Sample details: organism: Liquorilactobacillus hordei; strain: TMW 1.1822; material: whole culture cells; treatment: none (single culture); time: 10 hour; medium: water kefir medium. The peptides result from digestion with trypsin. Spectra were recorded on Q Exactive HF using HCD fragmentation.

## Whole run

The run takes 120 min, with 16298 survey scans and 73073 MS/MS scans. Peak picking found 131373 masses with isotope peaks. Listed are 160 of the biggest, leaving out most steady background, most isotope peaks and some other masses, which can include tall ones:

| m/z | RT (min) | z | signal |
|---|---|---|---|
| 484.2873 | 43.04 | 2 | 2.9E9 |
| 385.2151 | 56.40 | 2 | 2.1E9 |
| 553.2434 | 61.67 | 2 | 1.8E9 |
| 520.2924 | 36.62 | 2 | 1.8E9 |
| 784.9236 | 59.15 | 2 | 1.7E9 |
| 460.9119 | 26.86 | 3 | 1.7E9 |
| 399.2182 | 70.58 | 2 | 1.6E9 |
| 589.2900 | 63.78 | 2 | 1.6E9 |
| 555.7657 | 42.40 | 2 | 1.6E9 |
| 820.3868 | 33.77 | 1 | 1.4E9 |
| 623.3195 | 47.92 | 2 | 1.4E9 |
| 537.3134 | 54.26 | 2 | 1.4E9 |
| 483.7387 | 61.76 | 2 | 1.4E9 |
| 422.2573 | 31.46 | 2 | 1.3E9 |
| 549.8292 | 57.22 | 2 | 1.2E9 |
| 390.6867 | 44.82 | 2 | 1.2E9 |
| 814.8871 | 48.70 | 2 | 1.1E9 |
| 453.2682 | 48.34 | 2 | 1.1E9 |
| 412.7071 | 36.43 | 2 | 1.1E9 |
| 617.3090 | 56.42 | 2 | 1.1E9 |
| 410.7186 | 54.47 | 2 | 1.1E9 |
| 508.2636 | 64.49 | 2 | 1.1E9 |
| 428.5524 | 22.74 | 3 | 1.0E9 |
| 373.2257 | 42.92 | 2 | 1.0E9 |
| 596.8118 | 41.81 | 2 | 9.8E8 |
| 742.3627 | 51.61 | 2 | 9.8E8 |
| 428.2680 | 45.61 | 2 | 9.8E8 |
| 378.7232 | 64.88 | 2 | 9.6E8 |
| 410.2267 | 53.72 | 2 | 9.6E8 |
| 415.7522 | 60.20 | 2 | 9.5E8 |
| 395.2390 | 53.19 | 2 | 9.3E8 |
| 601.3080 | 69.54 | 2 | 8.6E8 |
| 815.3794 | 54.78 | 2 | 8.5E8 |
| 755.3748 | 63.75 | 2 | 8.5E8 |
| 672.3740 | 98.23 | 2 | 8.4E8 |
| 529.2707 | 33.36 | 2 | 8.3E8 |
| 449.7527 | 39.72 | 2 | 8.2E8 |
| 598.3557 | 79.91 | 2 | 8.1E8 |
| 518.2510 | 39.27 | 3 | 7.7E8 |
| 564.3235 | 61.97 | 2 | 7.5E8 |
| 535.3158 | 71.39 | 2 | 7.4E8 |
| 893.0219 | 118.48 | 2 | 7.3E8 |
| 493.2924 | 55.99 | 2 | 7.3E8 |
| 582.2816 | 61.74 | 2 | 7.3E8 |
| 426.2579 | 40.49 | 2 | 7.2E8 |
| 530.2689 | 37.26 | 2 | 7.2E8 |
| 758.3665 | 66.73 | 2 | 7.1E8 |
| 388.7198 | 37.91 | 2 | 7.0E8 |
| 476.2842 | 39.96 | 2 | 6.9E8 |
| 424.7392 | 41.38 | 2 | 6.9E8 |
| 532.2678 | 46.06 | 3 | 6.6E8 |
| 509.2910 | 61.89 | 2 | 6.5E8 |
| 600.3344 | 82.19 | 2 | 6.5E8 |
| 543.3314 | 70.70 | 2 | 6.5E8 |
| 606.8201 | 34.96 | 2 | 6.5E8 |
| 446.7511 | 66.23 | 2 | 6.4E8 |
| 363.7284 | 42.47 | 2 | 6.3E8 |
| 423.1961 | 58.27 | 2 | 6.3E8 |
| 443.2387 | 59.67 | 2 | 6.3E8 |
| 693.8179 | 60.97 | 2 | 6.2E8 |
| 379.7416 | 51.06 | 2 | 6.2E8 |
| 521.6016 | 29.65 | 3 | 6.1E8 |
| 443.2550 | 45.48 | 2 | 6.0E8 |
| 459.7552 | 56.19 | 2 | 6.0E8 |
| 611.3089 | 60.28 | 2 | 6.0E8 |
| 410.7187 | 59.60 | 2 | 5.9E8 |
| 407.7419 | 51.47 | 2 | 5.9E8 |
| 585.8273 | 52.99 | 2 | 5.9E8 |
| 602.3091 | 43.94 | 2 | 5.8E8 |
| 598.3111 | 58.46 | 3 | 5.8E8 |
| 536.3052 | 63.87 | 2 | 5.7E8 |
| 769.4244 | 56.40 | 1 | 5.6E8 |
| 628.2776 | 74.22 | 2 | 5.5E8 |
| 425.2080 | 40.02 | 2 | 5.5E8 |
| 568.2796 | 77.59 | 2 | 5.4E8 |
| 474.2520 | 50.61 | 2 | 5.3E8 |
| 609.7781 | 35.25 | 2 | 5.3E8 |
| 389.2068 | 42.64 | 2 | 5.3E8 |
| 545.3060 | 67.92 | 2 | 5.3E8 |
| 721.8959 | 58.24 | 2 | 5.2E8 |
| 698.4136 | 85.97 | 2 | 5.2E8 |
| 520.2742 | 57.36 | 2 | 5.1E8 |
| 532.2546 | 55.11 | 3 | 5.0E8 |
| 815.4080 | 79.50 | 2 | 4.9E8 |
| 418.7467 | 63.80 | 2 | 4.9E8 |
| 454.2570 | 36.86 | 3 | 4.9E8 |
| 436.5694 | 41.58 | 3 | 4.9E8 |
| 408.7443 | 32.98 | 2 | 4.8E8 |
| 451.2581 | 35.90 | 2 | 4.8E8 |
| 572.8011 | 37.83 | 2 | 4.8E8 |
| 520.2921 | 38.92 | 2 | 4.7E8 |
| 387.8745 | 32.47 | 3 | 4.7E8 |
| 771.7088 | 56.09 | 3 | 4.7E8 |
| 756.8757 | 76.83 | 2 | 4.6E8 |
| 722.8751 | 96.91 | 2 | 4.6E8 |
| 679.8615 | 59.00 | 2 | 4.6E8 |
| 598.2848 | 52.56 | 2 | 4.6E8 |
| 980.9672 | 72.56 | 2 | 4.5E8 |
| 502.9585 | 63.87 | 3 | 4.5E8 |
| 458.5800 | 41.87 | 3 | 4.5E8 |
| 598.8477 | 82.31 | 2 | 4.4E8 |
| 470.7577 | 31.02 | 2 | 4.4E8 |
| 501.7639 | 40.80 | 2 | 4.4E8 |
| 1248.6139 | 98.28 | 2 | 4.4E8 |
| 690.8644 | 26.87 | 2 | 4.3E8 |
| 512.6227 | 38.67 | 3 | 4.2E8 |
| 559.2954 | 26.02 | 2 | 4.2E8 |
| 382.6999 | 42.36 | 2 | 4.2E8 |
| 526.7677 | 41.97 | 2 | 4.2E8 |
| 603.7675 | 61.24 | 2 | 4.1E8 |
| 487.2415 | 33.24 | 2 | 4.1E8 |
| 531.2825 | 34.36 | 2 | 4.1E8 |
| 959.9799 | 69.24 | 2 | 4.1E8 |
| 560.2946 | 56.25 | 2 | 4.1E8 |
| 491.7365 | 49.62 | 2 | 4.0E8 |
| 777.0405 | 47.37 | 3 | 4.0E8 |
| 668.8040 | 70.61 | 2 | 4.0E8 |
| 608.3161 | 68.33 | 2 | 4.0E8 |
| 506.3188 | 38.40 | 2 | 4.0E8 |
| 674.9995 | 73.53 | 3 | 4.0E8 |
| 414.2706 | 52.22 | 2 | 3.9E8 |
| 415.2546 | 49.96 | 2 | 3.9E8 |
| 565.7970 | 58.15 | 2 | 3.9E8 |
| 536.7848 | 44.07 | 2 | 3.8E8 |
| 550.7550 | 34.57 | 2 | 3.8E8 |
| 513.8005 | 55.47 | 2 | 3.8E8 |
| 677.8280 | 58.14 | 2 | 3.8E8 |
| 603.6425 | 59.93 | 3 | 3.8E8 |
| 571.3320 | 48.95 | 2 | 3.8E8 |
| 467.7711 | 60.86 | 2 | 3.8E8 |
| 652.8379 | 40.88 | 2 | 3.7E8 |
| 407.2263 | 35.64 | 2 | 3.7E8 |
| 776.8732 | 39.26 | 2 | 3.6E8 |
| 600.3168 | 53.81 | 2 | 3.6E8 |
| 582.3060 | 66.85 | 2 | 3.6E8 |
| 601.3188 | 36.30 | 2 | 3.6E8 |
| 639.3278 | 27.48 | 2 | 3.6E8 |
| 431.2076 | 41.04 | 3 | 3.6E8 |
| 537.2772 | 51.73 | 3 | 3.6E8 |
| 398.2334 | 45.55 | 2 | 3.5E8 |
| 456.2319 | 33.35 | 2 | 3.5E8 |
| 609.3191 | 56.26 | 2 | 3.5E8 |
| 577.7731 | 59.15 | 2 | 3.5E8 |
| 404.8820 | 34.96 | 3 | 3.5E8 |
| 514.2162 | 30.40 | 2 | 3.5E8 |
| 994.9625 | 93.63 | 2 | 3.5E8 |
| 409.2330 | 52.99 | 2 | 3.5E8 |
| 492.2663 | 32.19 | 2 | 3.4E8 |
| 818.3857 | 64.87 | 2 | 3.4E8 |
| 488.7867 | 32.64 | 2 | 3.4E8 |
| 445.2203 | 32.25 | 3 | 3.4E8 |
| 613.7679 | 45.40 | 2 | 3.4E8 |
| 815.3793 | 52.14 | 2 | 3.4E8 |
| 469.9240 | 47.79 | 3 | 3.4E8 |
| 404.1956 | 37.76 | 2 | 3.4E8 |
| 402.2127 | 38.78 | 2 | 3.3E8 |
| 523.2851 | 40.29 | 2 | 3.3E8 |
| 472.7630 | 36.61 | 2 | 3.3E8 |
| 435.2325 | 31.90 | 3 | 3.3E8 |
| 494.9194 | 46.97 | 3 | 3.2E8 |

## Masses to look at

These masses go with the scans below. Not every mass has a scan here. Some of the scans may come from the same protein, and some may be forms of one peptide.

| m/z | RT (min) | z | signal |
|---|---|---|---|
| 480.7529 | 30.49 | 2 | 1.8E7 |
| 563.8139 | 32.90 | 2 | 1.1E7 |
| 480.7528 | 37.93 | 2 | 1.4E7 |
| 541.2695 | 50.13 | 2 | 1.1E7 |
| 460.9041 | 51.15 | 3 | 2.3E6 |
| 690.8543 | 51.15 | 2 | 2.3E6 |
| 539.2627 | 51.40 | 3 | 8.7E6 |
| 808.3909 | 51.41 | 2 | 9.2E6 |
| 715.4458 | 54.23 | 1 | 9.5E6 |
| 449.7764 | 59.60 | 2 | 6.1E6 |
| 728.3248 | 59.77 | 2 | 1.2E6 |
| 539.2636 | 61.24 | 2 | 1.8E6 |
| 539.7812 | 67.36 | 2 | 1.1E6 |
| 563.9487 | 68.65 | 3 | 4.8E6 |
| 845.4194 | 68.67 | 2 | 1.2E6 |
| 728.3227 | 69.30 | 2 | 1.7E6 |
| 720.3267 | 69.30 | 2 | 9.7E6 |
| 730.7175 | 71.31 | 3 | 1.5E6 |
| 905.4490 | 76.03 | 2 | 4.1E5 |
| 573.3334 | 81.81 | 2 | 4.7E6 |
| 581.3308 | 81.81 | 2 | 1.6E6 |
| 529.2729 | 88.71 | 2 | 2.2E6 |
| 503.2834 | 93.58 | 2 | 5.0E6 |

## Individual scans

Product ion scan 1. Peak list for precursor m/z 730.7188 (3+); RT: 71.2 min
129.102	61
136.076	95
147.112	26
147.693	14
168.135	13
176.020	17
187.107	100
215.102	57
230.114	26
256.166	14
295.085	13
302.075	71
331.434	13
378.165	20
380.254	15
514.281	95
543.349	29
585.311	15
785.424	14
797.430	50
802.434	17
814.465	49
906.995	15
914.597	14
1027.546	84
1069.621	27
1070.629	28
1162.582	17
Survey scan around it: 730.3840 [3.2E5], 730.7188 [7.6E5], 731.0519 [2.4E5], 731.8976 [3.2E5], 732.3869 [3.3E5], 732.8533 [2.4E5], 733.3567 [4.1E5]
Marked peaks:
mz,ion
147.11,y1
802.43,y8
1027.55,y10
514.28,y10^2
215.10,b2
378.17,b3
1162.58,b10
129.10,y1-18
187.11,a2
136.08,imm(Y)
Shortlist:
  DVYTFATHKVPQSIQNAAAK isolated at M+1 (high)
From: Beta-ketoacyl-[acyl-carrier-protein] synthase III (fabH, A0A3Q8CX95, Liquorilactobacillus hordei)

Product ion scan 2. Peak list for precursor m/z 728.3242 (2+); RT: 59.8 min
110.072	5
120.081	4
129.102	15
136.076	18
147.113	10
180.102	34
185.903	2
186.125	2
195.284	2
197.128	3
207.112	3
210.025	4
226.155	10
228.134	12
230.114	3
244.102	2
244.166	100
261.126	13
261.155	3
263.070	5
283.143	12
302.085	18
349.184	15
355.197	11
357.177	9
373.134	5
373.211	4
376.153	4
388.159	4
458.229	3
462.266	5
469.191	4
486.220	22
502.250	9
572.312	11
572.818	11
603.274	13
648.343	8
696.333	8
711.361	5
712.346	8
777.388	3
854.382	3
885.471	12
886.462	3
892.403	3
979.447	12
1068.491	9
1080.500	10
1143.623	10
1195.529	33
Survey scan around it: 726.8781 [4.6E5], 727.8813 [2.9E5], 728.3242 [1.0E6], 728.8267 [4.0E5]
Marked peaks:
mz,ion
349.18,y3
462.27,y4
648.34,y5
777.39,y6
892.40,y7
979.45,y8
1080.50,y9
1195.53,y10
261.13,b2
376.15,b3
197.13,b2-64
Shortlist:
  IM[Oxidation]DTSDEWISSR (very high)
From: Beta-ketoacyl-[acyl-carrier-protein] synthase III (fabH, A0A3Q8CX95, Liquorilactobacillus hordei)

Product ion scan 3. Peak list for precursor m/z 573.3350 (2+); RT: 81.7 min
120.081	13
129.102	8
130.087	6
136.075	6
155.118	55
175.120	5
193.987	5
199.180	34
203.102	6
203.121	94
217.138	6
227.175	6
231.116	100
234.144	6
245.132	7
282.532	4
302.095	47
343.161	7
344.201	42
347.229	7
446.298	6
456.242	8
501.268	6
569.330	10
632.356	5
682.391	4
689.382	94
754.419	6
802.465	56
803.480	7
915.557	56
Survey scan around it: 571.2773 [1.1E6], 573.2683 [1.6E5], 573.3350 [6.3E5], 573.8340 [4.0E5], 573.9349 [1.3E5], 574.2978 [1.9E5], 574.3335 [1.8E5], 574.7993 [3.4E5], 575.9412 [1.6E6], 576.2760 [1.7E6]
Marked peaks:
mz,ion
234.14,y2
347.23,y3
446.30,y4
632.36,y6
689.38,y7
802.47,y8
915.56,y9
231.12,b2
344.20,b3
129.10,y1-18
130.09,y1-17
203.12,a2
199.18,int LI-28
217.14,int ML-28
227.18,int LI
245.13,int ML
343.16,int GGEV
Shortlist:
  VMLIGGEVLSK (very high)
From: Beta-ketoacyl-[acyl-carrier-protein] synthase III (fabH, A0A3Q8CX95, Liquorilactobacillus hordei)

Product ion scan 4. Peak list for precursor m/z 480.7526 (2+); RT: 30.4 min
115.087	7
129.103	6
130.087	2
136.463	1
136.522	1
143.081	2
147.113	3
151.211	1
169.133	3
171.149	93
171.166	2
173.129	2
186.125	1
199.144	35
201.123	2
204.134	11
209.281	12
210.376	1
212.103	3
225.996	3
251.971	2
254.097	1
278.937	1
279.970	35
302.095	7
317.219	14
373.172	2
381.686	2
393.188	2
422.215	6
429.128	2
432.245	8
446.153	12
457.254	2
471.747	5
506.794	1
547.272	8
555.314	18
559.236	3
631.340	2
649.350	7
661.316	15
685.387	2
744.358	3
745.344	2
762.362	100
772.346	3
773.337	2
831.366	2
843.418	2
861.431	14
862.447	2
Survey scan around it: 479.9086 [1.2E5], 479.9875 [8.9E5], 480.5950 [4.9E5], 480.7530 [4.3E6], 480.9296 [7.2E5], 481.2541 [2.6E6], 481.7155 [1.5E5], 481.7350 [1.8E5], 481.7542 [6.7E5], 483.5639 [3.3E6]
Marked peaks:
mz,ion
147.11,y1
204.13,y2
317.22,y3
432.25,y4
547.27,y5
661.32,y6
762.36,y7
381.69,y7^2
861.43,y8
199.14,b2
129.10,y1-18
130.09,y1-17
186.13,y2-18
744.36,y7-18
745.34,y7-17
373.17,y7-17^2
843.42,y8-18
422.22,y8-18^2
171.15,a2
471.75,precursor-18^2
173.13,int VT-28
201.12,int VT
446.15,int TNDD
Shortlist:
  VVTNDDLGK (very high)
From: Beta-ketoacyl-[acyl-carrier-protein] synthase III (fabH, A0A3Q8CX95, Liquorilactobacillus hordei)

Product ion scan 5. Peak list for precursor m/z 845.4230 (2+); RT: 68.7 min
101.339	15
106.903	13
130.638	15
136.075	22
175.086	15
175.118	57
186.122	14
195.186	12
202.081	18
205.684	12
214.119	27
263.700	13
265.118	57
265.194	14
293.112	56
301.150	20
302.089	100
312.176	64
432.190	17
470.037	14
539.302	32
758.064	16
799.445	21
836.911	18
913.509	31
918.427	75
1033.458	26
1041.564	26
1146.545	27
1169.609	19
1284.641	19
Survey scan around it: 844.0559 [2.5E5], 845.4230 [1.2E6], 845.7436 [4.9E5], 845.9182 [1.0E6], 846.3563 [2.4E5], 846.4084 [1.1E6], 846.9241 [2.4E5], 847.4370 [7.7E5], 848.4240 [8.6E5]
Marked peaks:
mz,ion
175.12,y1
312.18,y2
539.30,y4
799.45,y6
1041.56,y8
1169.61,y9
1284.64,y10
293.11,b2
265.12,a2
836.91,precursor-17^2
136.08,imm(Y)
Shortlist:
  EYLDQQNFIQVHR (very high)
From: DNA-binding response regulator (BSQ49_11700, A0A3Q8CEQ3, Liquorilactobacillus hordei)

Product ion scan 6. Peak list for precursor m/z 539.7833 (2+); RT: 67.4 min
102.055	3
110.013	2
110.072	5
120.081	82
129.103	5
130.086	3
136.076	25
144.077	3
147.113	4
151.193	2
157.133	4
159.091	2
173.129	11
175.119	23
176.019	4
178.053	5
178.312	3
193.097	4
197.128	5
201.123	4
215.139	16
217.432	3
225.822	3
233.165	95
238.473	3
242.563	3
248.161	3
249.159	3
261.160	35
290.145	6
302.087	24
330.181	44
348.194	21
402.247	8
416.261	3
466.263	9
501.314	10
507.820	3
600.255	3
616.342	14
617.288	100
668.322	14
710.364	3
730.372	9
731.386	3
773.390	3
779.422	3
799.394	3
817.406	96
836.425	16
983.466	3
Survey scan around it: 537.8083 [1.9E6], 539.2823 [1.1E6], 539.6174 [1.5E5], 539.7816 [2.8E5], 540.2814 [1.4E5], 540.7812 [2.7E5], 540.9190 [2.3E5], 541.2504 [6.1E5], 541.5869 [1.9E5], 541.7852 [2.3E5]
Marked peaks:
mz,ion
175.12,y1
290.15,y2
617.29,y5
730.37,y6
817.41,y7
261.16,b2
348.19,b3
799.39,y7-18
330.18,b3-18
233.17,a2
173.13,int IS-28
201.12,int IS
102.06,imm(E)
120.08,imm(F)
Shortlist:
  FISIPTEDR isolated at M+1 (very high)
From: DNA-binding response regulator (BSQ49_11700, A0A3Q8CEQ3, Liquorilactobacillus hordei)

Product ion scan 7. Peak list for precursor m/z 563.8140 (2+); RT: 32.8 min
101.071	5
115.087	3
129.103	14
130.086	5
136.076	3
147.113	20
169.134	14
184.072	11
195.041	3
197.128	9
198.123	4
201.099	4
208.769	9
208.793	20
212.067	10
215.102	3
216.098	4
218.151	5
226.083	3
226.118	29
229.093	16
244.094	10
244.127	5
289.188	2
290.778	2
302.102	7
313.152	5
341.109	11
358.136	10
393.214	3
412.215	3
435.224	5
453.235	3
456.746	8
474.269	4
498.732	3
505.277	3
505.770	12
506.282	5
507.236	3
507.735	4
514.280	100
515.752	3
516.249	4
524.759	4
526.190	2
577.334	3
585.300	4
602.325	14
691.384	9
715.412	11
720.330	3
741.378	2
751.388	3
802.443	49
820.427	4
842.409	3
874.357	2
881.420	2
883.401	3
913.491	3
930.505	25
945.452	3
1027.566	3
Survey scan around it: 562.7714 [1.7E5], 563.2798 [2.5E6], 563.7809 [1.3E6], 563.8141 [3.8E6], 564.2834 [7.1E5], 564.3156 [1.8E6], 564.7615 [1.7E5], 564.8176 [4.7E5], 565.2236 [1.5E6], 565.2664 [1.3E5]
Marked peaks:
mz,ion
147.11,y1
218.15,y2
289.19,y3
474.27,y5
602.33,y6
715.41,y7
802.44,y8
930.51,y9
1027.57,y10
514.28,y10^2
197.13,b2
412.22,b4
129.10,y1-18
130.09,y1-17
585.30,y6-17
393.21,y8-17^2
456.75,y9-18^2
505.28,y10-18^2
505.77,y10-17^2
820.43,b8-18
169.13,a2
198.12,int PQ-28
216.10,int QS
226.12,int PQ
313.15,int PQS
101.07,imm(Q)
Shortlist:
  VPQSIQNAAAK (very high)
From: Beta-ketoacyl-[acyl-carrier-protein] synthase III (fabH, A0A3Q8CX95, Liquorilactobacillus hordei)

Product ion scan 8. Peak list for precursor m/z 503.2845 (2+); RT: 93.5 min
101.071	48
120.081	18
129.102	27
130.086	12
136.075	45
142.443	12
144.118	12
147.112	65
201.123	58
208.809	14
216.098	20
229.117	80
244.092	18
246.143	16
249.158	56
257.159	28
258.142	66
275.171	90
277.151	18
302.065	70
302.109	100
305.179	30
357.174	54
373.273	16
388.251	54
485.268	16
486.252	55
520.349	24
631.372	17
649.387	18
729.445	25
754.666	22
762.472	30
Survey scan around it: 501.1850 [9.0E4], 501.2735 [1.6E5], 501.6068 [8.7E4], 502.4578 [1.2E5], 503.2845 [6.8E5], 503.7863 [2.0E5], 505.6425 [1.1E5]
Marked peaks:
mz,ion
147.11,y1
520.35,y4
649.39,y5
762.47,y6
244.09,b2
357.17,b3
129.10,y1-18
130.09,y1-17
631.37,y5-18
216.10,a2
120.08,imm(F)
Shortlist:
  NELEFLLK (moderate)
From: DNA-binding response regulator (BSQ49_11700, A0A3Q8CEQ3, Liquorilactobacillus hordei), if the peptide is right

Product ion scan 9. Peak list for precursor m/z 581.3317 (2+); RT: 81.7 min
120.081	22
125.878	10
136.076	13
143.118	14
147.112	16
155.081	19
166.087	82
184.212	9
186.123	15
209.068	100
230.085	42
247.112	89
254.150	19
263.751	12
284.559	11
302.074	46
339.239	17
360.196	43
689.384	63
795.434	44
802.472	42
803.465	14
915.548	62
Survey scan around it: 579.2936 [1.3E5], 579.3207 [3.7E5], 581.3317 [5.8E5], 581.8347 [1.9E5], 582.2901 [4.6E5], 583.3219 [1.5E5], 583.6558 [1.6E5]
Against scan 3, the neutral mass is about 15.99 Da heavier. The peaks in common include that scan's y7, y8 and y9. Moved by the same mass: that scan's b2 to 247.11, b3 to 360.20.
Marked peaks:
mz,ion
147.11,y1
689.38,y7
802.47,y8
915.55,y9
247.11,b2
360.20,b3
Shortlist:
  VM[Oxidation]LIGGEVLSK (high)
From: Beta-ketoacyl-[acyl-carrier-protein] synthase III (fabH, A0A3Q8CX95, Liquorilactobacillus hordei)

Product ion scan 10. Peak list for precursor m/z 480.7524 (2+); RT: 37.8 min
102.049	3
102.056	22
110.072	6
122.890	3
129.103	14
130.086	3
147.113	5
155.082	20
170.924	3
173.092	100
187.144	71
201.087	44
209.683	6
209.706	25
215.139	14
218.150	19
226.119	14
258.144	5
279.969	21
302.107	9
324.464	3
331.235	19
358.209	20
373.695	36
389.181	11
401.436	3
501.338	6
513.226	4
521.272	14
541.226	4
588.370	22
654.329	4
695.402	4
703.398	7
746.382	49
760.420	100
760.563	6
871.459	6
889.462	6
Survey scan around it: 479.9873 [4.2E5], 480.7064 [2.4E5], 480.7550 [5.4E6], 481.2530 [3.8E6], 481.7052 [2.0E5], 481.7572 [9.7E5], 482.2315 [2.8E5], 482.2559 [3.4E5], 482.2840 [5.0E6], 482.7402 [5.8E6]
Marked peaks:
mz,ion
147.11,y1
218.15,y2
331.24,y3
501.34,y5
588.37,y6
703.40,y7
760.42,y8
889.46,y9
201.09,b2
129.10,y1-18
130.09,y1-17
871.46,y9-18
173.09,a2
258.14,int SGI
102.06,imm(E)
Shortlist:
  AEGDSGILAK (very high)
From: Beta-ketoacyl-[acyl-carrier-protein] synthase III (fabH, A0A3Q8CX95, Liquorilactobacillus hordei)

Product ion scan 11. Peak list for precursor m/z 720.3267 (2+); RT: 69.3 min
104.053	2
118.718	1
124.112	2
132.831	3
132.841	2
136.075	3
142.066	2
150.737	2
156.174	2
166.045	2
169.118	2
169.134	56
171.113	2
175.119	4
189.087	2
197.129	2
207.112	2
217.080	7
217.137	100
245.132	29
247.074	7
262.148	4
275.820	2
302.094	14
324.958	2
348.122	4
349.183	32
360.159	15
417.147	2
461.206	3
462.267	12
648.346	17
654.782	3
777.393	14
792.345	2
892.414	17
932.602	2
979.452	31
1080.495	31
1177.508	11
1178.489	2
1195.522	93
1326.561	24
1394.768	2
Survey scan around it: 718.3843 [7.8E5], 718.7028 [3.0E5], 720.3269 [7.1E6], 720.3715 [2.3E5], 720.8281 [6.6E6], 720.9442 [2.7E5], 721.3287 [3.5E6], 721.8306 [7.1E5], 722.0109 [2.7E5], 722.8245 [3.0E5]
Against scan 2, the neutral mass is about 16.00 Da lighter. Shared peaks include that scan's y3, y4, y5, y6, y7, y8, y9 and y10. Moved by the same mass: that scan's b2 to 245.13, b3 to 360.16.
Marked peaks:
mz,ion
175.12,y1
262.15,y2
349.18,y3
462.27,y4
648.35,y5
777.39,y6
892.41,y7
979.45,y8
1080.50,y9
1195.52,y10
1326.56,y11
245.13,b2
360.16,b3
461.21,b4
1177.51,y10-18
654.78,y11-18^2
217.14,a2
189.09,int TS
217.08,int DT
247.07,int MD
348.12,int MDT
104.05,imm(M)
Shortlist:
  IMDTSDEWISSR (very high)
From: Beta-ketoacyl-[acyl-carrier-protein] synthase III (fabH, A0A3Q8CX95, Liquorilactobacillus hordei)

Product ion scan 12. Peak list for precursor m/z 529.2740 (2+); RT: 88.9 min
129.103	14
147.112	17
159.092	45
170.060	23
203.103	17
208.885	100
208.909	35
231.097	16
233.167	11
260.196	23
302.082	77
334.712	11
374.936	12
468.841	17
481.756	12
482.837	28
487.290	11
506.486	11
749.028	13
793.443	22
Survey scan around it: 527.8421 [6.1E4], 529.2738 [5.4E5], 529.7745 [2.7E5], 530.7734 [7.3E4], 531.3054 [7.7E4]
Marked peaks: no assignments
Shortlist: no confident match

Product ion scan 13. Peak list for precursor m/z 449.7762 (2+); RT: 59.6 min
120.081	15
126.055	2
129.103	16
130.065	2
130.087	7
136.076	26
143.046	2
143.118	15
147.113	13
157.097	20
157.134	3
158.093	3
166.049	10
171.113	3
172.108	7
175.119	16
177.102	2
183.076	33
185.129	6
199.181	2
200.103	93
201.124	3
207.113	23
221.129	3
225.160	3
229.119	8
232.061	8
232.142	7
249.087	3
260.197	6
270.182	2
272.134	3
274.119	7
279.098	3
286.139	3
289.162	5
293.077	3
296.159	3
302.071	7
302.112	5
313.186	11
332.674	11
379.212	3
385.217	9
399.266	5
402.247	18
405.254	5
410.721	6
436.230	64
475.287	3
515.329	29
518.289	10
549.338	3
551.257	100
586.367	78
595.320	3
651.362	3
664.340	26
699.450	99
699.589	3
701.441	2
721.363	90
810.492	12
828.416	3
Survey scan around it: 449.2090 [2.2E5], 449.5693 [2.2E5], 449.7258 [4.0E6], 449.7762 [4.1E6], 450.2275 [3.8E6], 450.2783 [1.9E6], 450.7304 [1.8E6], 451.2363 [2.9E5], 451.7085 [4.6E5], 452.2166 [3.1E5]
Marked peaks:
mz,ion
175.12,y1
289.16,y2
402.25,y3
515.33,y4
586.37,y5
699.45,y6
200.10,b2
313.19,b3
158.09,y1-17
272.13,y2-17
385.22,y3-17
810.49,y7-17
183.08,b2-17
296.16,b3-17
172.11,a2
157.13,int IA-28
185.13,int IA
Shortlist:
  AQIAILNR (very high)
From: DNA-binding response regulator (BSQ49_11700, A0A3Q8CEQ3, Liquorilactobacillus hordei)

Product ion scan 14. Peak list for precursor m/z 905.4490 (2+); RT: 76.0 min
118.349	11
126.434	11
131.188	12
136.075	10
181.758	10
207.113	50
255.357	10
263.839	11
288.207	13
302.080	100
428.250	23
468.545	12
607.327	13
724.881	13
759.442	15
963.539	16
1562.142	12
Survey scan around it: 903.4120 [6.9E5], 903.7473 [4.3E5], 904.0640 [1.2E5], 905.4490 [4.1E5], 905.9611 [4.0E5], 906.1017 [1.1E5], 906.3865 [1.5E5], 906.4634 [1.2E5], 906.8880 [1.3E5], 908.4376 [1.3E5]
Marked peaks: no assignments
Shortlist: unknown

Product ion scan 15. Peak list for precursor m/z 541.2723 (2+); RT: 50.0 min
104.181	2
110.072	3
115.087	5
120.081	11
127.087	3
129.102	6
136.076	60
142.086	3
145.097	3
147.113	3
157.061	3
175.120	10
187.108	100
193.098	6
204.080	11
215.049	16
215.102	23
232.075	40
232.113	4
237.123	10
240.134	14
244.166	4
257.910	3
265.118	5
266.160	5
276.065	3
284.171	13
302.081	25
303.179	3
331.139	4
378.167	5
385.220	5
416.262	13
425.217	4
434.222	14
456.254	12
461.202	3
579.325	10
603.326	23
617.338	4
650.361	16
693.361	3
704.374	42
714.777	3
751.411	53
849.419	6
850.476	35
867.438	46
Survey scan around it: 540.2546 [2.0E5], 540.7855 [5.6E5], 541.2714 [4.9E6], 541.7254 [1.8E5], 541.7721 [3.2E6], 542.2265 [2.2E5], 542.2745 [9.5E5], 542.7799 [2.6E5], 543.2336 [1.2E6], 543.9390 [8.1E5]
Marked peaks:
mz,ion
147.11,y1
284.17,y2
385.22,y3
456.25,y4
603.33,y5
704.37,y6
867.44,y7
434.22,y7^2
215.10,b2
378.17,b3
129.10,y1-18
266.16,y2-18
849.42,y7-18
425.22,y7-18^2
461.20,b4-18
187.11,a2
237.12,int YT-28
265.12,int YT
110.07,imm(H)
120.08,imm(F)
136.08,imm(Y)
Shortlist:
  DVYTFATHK (high)
From: Beta-ketoacyl-[acyl-carrier-protein] synthase III (fabH, A0A3Q8CX95, Liquorilactobacillus hordei)

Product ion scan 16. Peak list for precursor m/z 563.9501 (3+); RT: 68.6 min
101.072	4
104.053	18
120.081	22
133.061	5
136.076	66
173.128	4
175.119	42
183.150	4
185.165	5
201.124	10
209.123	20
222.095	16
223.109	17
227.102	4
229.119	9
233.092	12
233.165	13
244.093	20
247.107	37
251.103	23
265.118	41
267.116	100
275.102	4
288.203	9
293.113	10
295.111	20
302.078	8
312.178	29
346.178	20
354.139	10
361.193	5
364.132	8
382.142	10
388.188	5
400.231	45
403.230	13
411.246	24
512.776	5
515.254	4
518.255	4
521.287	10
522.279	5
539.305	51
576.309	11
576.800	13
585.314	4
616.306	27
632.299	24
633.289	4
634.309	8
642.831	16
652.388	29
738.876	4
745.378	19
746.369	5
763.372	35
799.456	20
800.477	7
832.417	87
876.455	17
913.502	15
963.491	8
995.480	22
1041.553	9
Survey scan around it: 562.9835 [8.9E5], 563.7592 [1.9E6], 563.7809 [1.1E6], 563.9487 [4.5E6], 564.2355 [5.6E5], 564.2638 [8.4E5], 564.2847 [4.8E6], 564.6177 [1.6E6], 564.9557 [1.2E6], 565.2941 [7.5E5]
Same neutral mass as scan 5, in a different charge state and at about the same time. Recurring here: that scan's b2, y1, y2, y4, y6 and y8.
Marked peaks:
mz,ion
175.12,y1
312.18,y2
411.25,y3
539.31,y4
652.39,y5
799.46,y6
400.23,y6^2
913.50,y7
1041.55,y8
521.29,y8^2
585.31,y9^2
642.83,y10^2
293.11,b2
522.28,y4-17
512.78,y8-17^2
576.80,y9-17^2
634.31,y10-17^2
275.10,b2-18
388.19,b3-18
265.12,a2
201.12,int LD-28
229.12,int LD
244.09,int DQ
101.07,imm(Q)
120.08,imm(F)
136.08,imm(Y)
Shortlist:
  EYLDQQNFIQVHR (very high)
From: DNA-binding response regulator (BSQ49_11700, A0A3Q8CEQ3, Liquorilactobacillus hordei)

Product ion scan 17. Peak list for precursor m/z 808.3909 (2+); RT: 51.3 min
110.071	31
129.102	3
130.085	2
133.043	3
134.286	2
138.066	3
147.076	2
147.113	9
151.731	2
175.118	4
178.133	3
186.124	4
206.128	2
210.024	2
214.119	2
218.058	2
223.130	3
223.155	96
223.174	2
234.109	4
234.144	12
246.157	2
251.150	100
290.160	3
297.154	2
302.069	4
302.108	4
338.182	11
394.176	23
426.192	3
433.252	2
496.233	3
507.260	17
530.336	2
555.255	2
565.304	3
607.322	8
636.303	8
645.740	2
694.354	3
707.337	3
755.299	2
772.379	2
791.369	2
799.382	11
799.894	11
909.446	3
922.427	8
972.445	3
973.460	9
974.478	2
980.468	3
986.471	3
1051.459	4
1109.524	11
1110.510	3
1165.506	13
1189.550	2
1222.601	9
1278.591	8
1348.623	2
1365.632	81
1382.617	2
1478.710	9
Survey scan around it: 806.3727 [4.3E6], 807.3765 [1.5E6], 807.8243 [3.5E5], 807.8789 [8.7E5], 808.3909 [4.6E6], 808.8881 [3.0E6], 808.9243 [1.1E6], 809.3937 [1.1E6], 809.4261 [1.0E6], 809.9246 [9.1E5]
Marked peaks:
mz,ion
147.11,y1
234.14,y2
394.18,y3
507.26,y4
636.30,y5
707.34,y6
922.43,y8
1051.46,y9
1165.51,y10
1278.59,y11
1365.63,y12
1478.71,y13
251.15,b2
338.18,b3
565.30,b5
694.35,b6
909.45,b8
980.47,b9
1109.52,b10
555.26,b10^2
1222.60,b11
1382.62,b12
129.10,y1-18
130.09,y1-17
1348.62,y12-17
433.25,b4-18
791.37,b7-17
223.16,a2
799.38,precursor-18^2
110.07,imm(H)
133.04,imm(C(cam))
Shortlist:
  HISLNENTAELC[Carbamidomethyl]SK (very high)
From: Beta-ketoacyl-[acyl-carrier-protein] synthase III (fabH, A0A3Q8CX95, Liquorilactobacillus hordei)

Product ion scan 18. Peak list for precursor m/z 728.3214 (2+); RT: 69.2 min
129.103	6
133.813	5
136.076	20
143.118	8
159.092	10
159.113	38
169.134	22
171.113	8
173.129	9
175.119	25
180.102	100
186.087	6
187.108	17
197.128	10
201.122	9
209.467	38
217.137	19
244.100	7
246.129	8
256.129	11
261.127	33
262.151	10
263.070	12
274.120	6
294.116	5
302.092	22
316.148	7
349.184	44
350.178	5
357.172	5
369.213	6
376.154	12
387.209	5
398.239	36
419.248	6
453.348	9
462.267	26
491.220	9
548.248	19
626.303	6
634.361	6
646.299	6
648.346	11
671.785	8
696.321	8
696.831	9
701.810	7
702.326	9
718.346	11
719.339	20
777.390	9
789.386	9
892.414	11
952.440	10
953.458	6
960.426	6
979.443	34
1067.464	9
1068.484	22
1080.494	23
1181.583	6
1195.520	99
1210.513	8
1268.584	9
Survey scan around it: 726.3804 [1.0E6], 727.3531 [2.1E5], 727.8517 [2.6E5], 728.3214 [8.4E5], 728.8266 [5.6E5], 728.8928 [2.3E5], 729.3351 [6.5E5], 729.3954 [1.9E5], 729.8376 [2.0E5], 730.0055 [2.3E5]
The same precursor as scan 2, but 9 min later. Recurring here: scan 2's y3, y4, y5, y6, y7, y8, y9 and y10.
Marked peaks:
mz,ion
175.12,y1
262.15,y2
349.18,y3
462.27,y4
648.35,y5
777.39,y6
892.41,y7
979.44,y8
1080.49,y9
1195.52,y10
671.79,y11^2
261.13,b2
376.15,b3
197.13,b2-64
696.32,precursor-64^2
159.09,imm(W)
Shortlist:
  IM[Oxidation]DTSDEWISSR (very high)
From: Beta-ketoacyl-[acyl-carrier-protein] synthase III (fabH, A0A3Q8CX95, Liquorilactobacillus hordei)

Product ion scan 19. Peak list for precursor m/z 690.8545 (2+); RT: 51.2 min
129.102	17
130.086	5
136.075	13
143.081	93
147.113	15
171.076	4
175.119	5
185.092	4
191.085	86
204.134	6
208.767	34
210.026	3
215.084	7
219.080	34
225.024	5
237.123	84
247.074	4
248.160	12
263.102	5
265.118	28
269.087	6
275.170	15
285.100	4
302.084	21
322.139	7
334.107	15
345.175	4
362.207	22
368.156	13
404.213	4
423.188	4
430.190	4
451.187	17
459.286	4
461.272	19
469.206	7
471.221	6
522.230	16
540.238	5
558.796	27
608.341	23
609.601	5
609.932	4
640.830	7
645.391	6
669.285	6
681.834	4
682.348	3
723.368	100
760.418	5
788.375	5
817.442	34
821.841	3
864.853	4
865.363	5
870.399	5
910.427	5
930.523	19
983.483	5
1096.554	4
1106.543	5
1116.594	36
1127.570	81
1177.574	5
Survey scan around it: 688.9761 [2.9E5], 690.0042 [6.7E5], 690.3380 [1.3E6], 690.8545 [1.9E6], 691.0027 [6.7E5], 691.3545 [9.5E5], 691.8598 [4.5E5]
Marked peaks:
mz,ion
147.11,y1
204.13,y2
275.17,y3
404.21,y4
645.39,y6
760.42,y7
817.44,y8
930.52,y9
1116.59,y11
558.80,y11^2
265.12,b2
322.14,b3
451.19,b4
1106.54,b10
1177.57,b11
129.10,y1-18
130.09,y1-17
237.12,a2
423.19,a4
136.08,imm(Y)
Shortlist:
  TYGELGDKLEAGK (very high)
From: Beta-ketoacyl-[acyl-carrier-protein] synthase III (fabH, A0A3Q8CX95, Liquorilactobacillus hordei)

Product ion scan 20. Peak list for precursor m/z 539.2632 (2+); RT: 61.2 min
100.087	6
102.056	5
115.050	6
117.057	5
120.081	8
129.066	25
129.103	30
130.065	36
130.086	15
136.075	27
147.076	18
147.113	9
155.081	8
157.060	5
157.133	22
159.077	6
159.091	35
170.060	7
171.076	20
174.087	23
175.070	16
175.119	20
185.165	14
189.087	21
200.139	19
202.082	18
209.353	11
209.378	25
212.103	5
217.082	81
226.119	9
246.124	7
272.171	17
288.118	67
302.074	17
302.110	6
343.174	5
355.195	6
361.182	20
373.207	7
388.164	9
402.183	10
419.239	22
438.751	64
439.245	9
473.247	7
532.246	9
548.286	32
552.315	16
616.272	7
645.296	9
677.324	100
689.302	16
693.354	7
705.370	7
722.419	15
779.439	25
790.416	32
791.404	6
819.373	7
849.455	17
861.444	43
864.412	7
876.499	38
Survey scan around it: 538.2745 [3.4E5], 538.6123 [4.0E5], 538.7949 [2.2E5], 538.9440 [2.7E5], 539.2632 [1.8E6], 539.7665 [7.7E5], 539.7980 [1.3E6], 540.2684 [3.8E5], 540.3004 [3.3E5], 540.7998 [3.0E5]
Marked peaks:
mz,ion
175.12,y1
272.17,y2
419.24,y3
548.29,y4
677.32,y5
861.44,y7
217.08,b2
288.12,b3
189.09,a2
102.06,imm(E)
120.08,imm(F)
Shortlist:
  TDAIEEFPR (very high)
From: Beta-ketoacyl-[acyl-carrier-protein] synthase III (fabH, A0A3Q8CX95, Liquorilactobacillus hordei)

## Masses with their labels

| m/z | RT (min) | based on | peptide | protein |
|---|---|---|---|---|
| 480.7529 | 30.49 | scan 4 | VVTNDDLGK | fabH |
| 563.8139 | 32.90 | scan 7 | VPQSIQNAAAK | fabH |
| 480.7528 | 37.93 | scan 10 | AEGDSGILAK | fabH |
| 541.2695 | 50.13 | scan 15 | DVYTFATHK | fabH |
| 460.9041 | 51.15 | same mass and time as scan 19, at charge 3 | TYGELGDKLEAGK | fabH |
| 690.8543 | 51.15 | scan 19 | TYGELGDKLEAGK | fabH |
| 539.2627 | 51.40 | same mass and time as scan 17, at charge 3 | HISLNENTAELC[Carbamidomethyl]SK | fabH |
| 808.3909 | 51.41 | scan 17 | HISLNENTAELC[Carbamidomethyl]SK | fabH |
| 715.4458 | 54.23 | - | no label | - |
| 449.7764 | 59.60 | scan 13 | AQIAILNR | DNA-binding response regulator (A0A3Q8CEQ3) |
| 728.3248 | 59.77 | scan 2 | IM[Oxidation]DTSDEWISSR | fabH |
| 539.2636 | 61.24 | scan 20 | TDAIEEFPR | fabH |
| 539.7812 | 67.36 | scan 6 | FISIPTEDR isolated at M+1 | DNA-binding response regulator (A0A3Q8CEQ3) |
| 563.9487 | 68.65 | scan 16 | EYLDQQNFIQVHR | DNA-binding response regulator (A0A3Q8CEQ3) |
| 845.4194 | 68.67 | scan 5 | EYLDQQNFIQVHR | DNA-binding response regulator (A0A3Q8CEQ3) |
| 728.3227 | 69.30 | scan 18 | IM[Oxidation]DTSDEWISSR | fabH |
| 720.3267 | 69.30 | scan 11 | IMDTSDEWISSR | fabH |
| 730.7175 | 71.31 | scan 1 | DVYTFATHKVPQSIQNAAAK isolated at M+1 | fabH |
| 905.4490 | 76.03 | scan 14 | no label | - |
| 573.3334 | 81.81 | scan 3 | VMLIGGEVLSK | fabH |
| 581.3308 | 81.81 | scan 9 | VM[Oxidation]LIGGEVLSK | fabH |
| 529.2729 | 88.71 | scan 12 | no label | - |
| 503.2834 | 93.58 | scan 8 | NELEFLLK (uncertain) | DNA-binding response regulator (A0A3Q8CEQ3), if the peptide is right |

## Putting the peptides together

- Scans 1, 2, 3, 4, 7, 9, 10, 11, 15, 17, 18, 19 and 20: 10 peptides of Beta-ketoacyl-[acyl-carrier-protein] synthase III (fabH, A0A3Q8CX95, Liquorilactobacillus hordei). These scans cover residues 17-37, 44-57, 134-144, 169-178, 182-203 and 218-237 of its 324 residues.
- Scans 5, 6, 13 and 16: 3 peptides of DNA-binding response regulator (BSQ49_11700, A0A3Q8CEQ3, Liquorilactobacillus hordei). These scans cover residues 115-122, 137-145 and 184-196 of its 242 residues. Scan 8 may belong here too.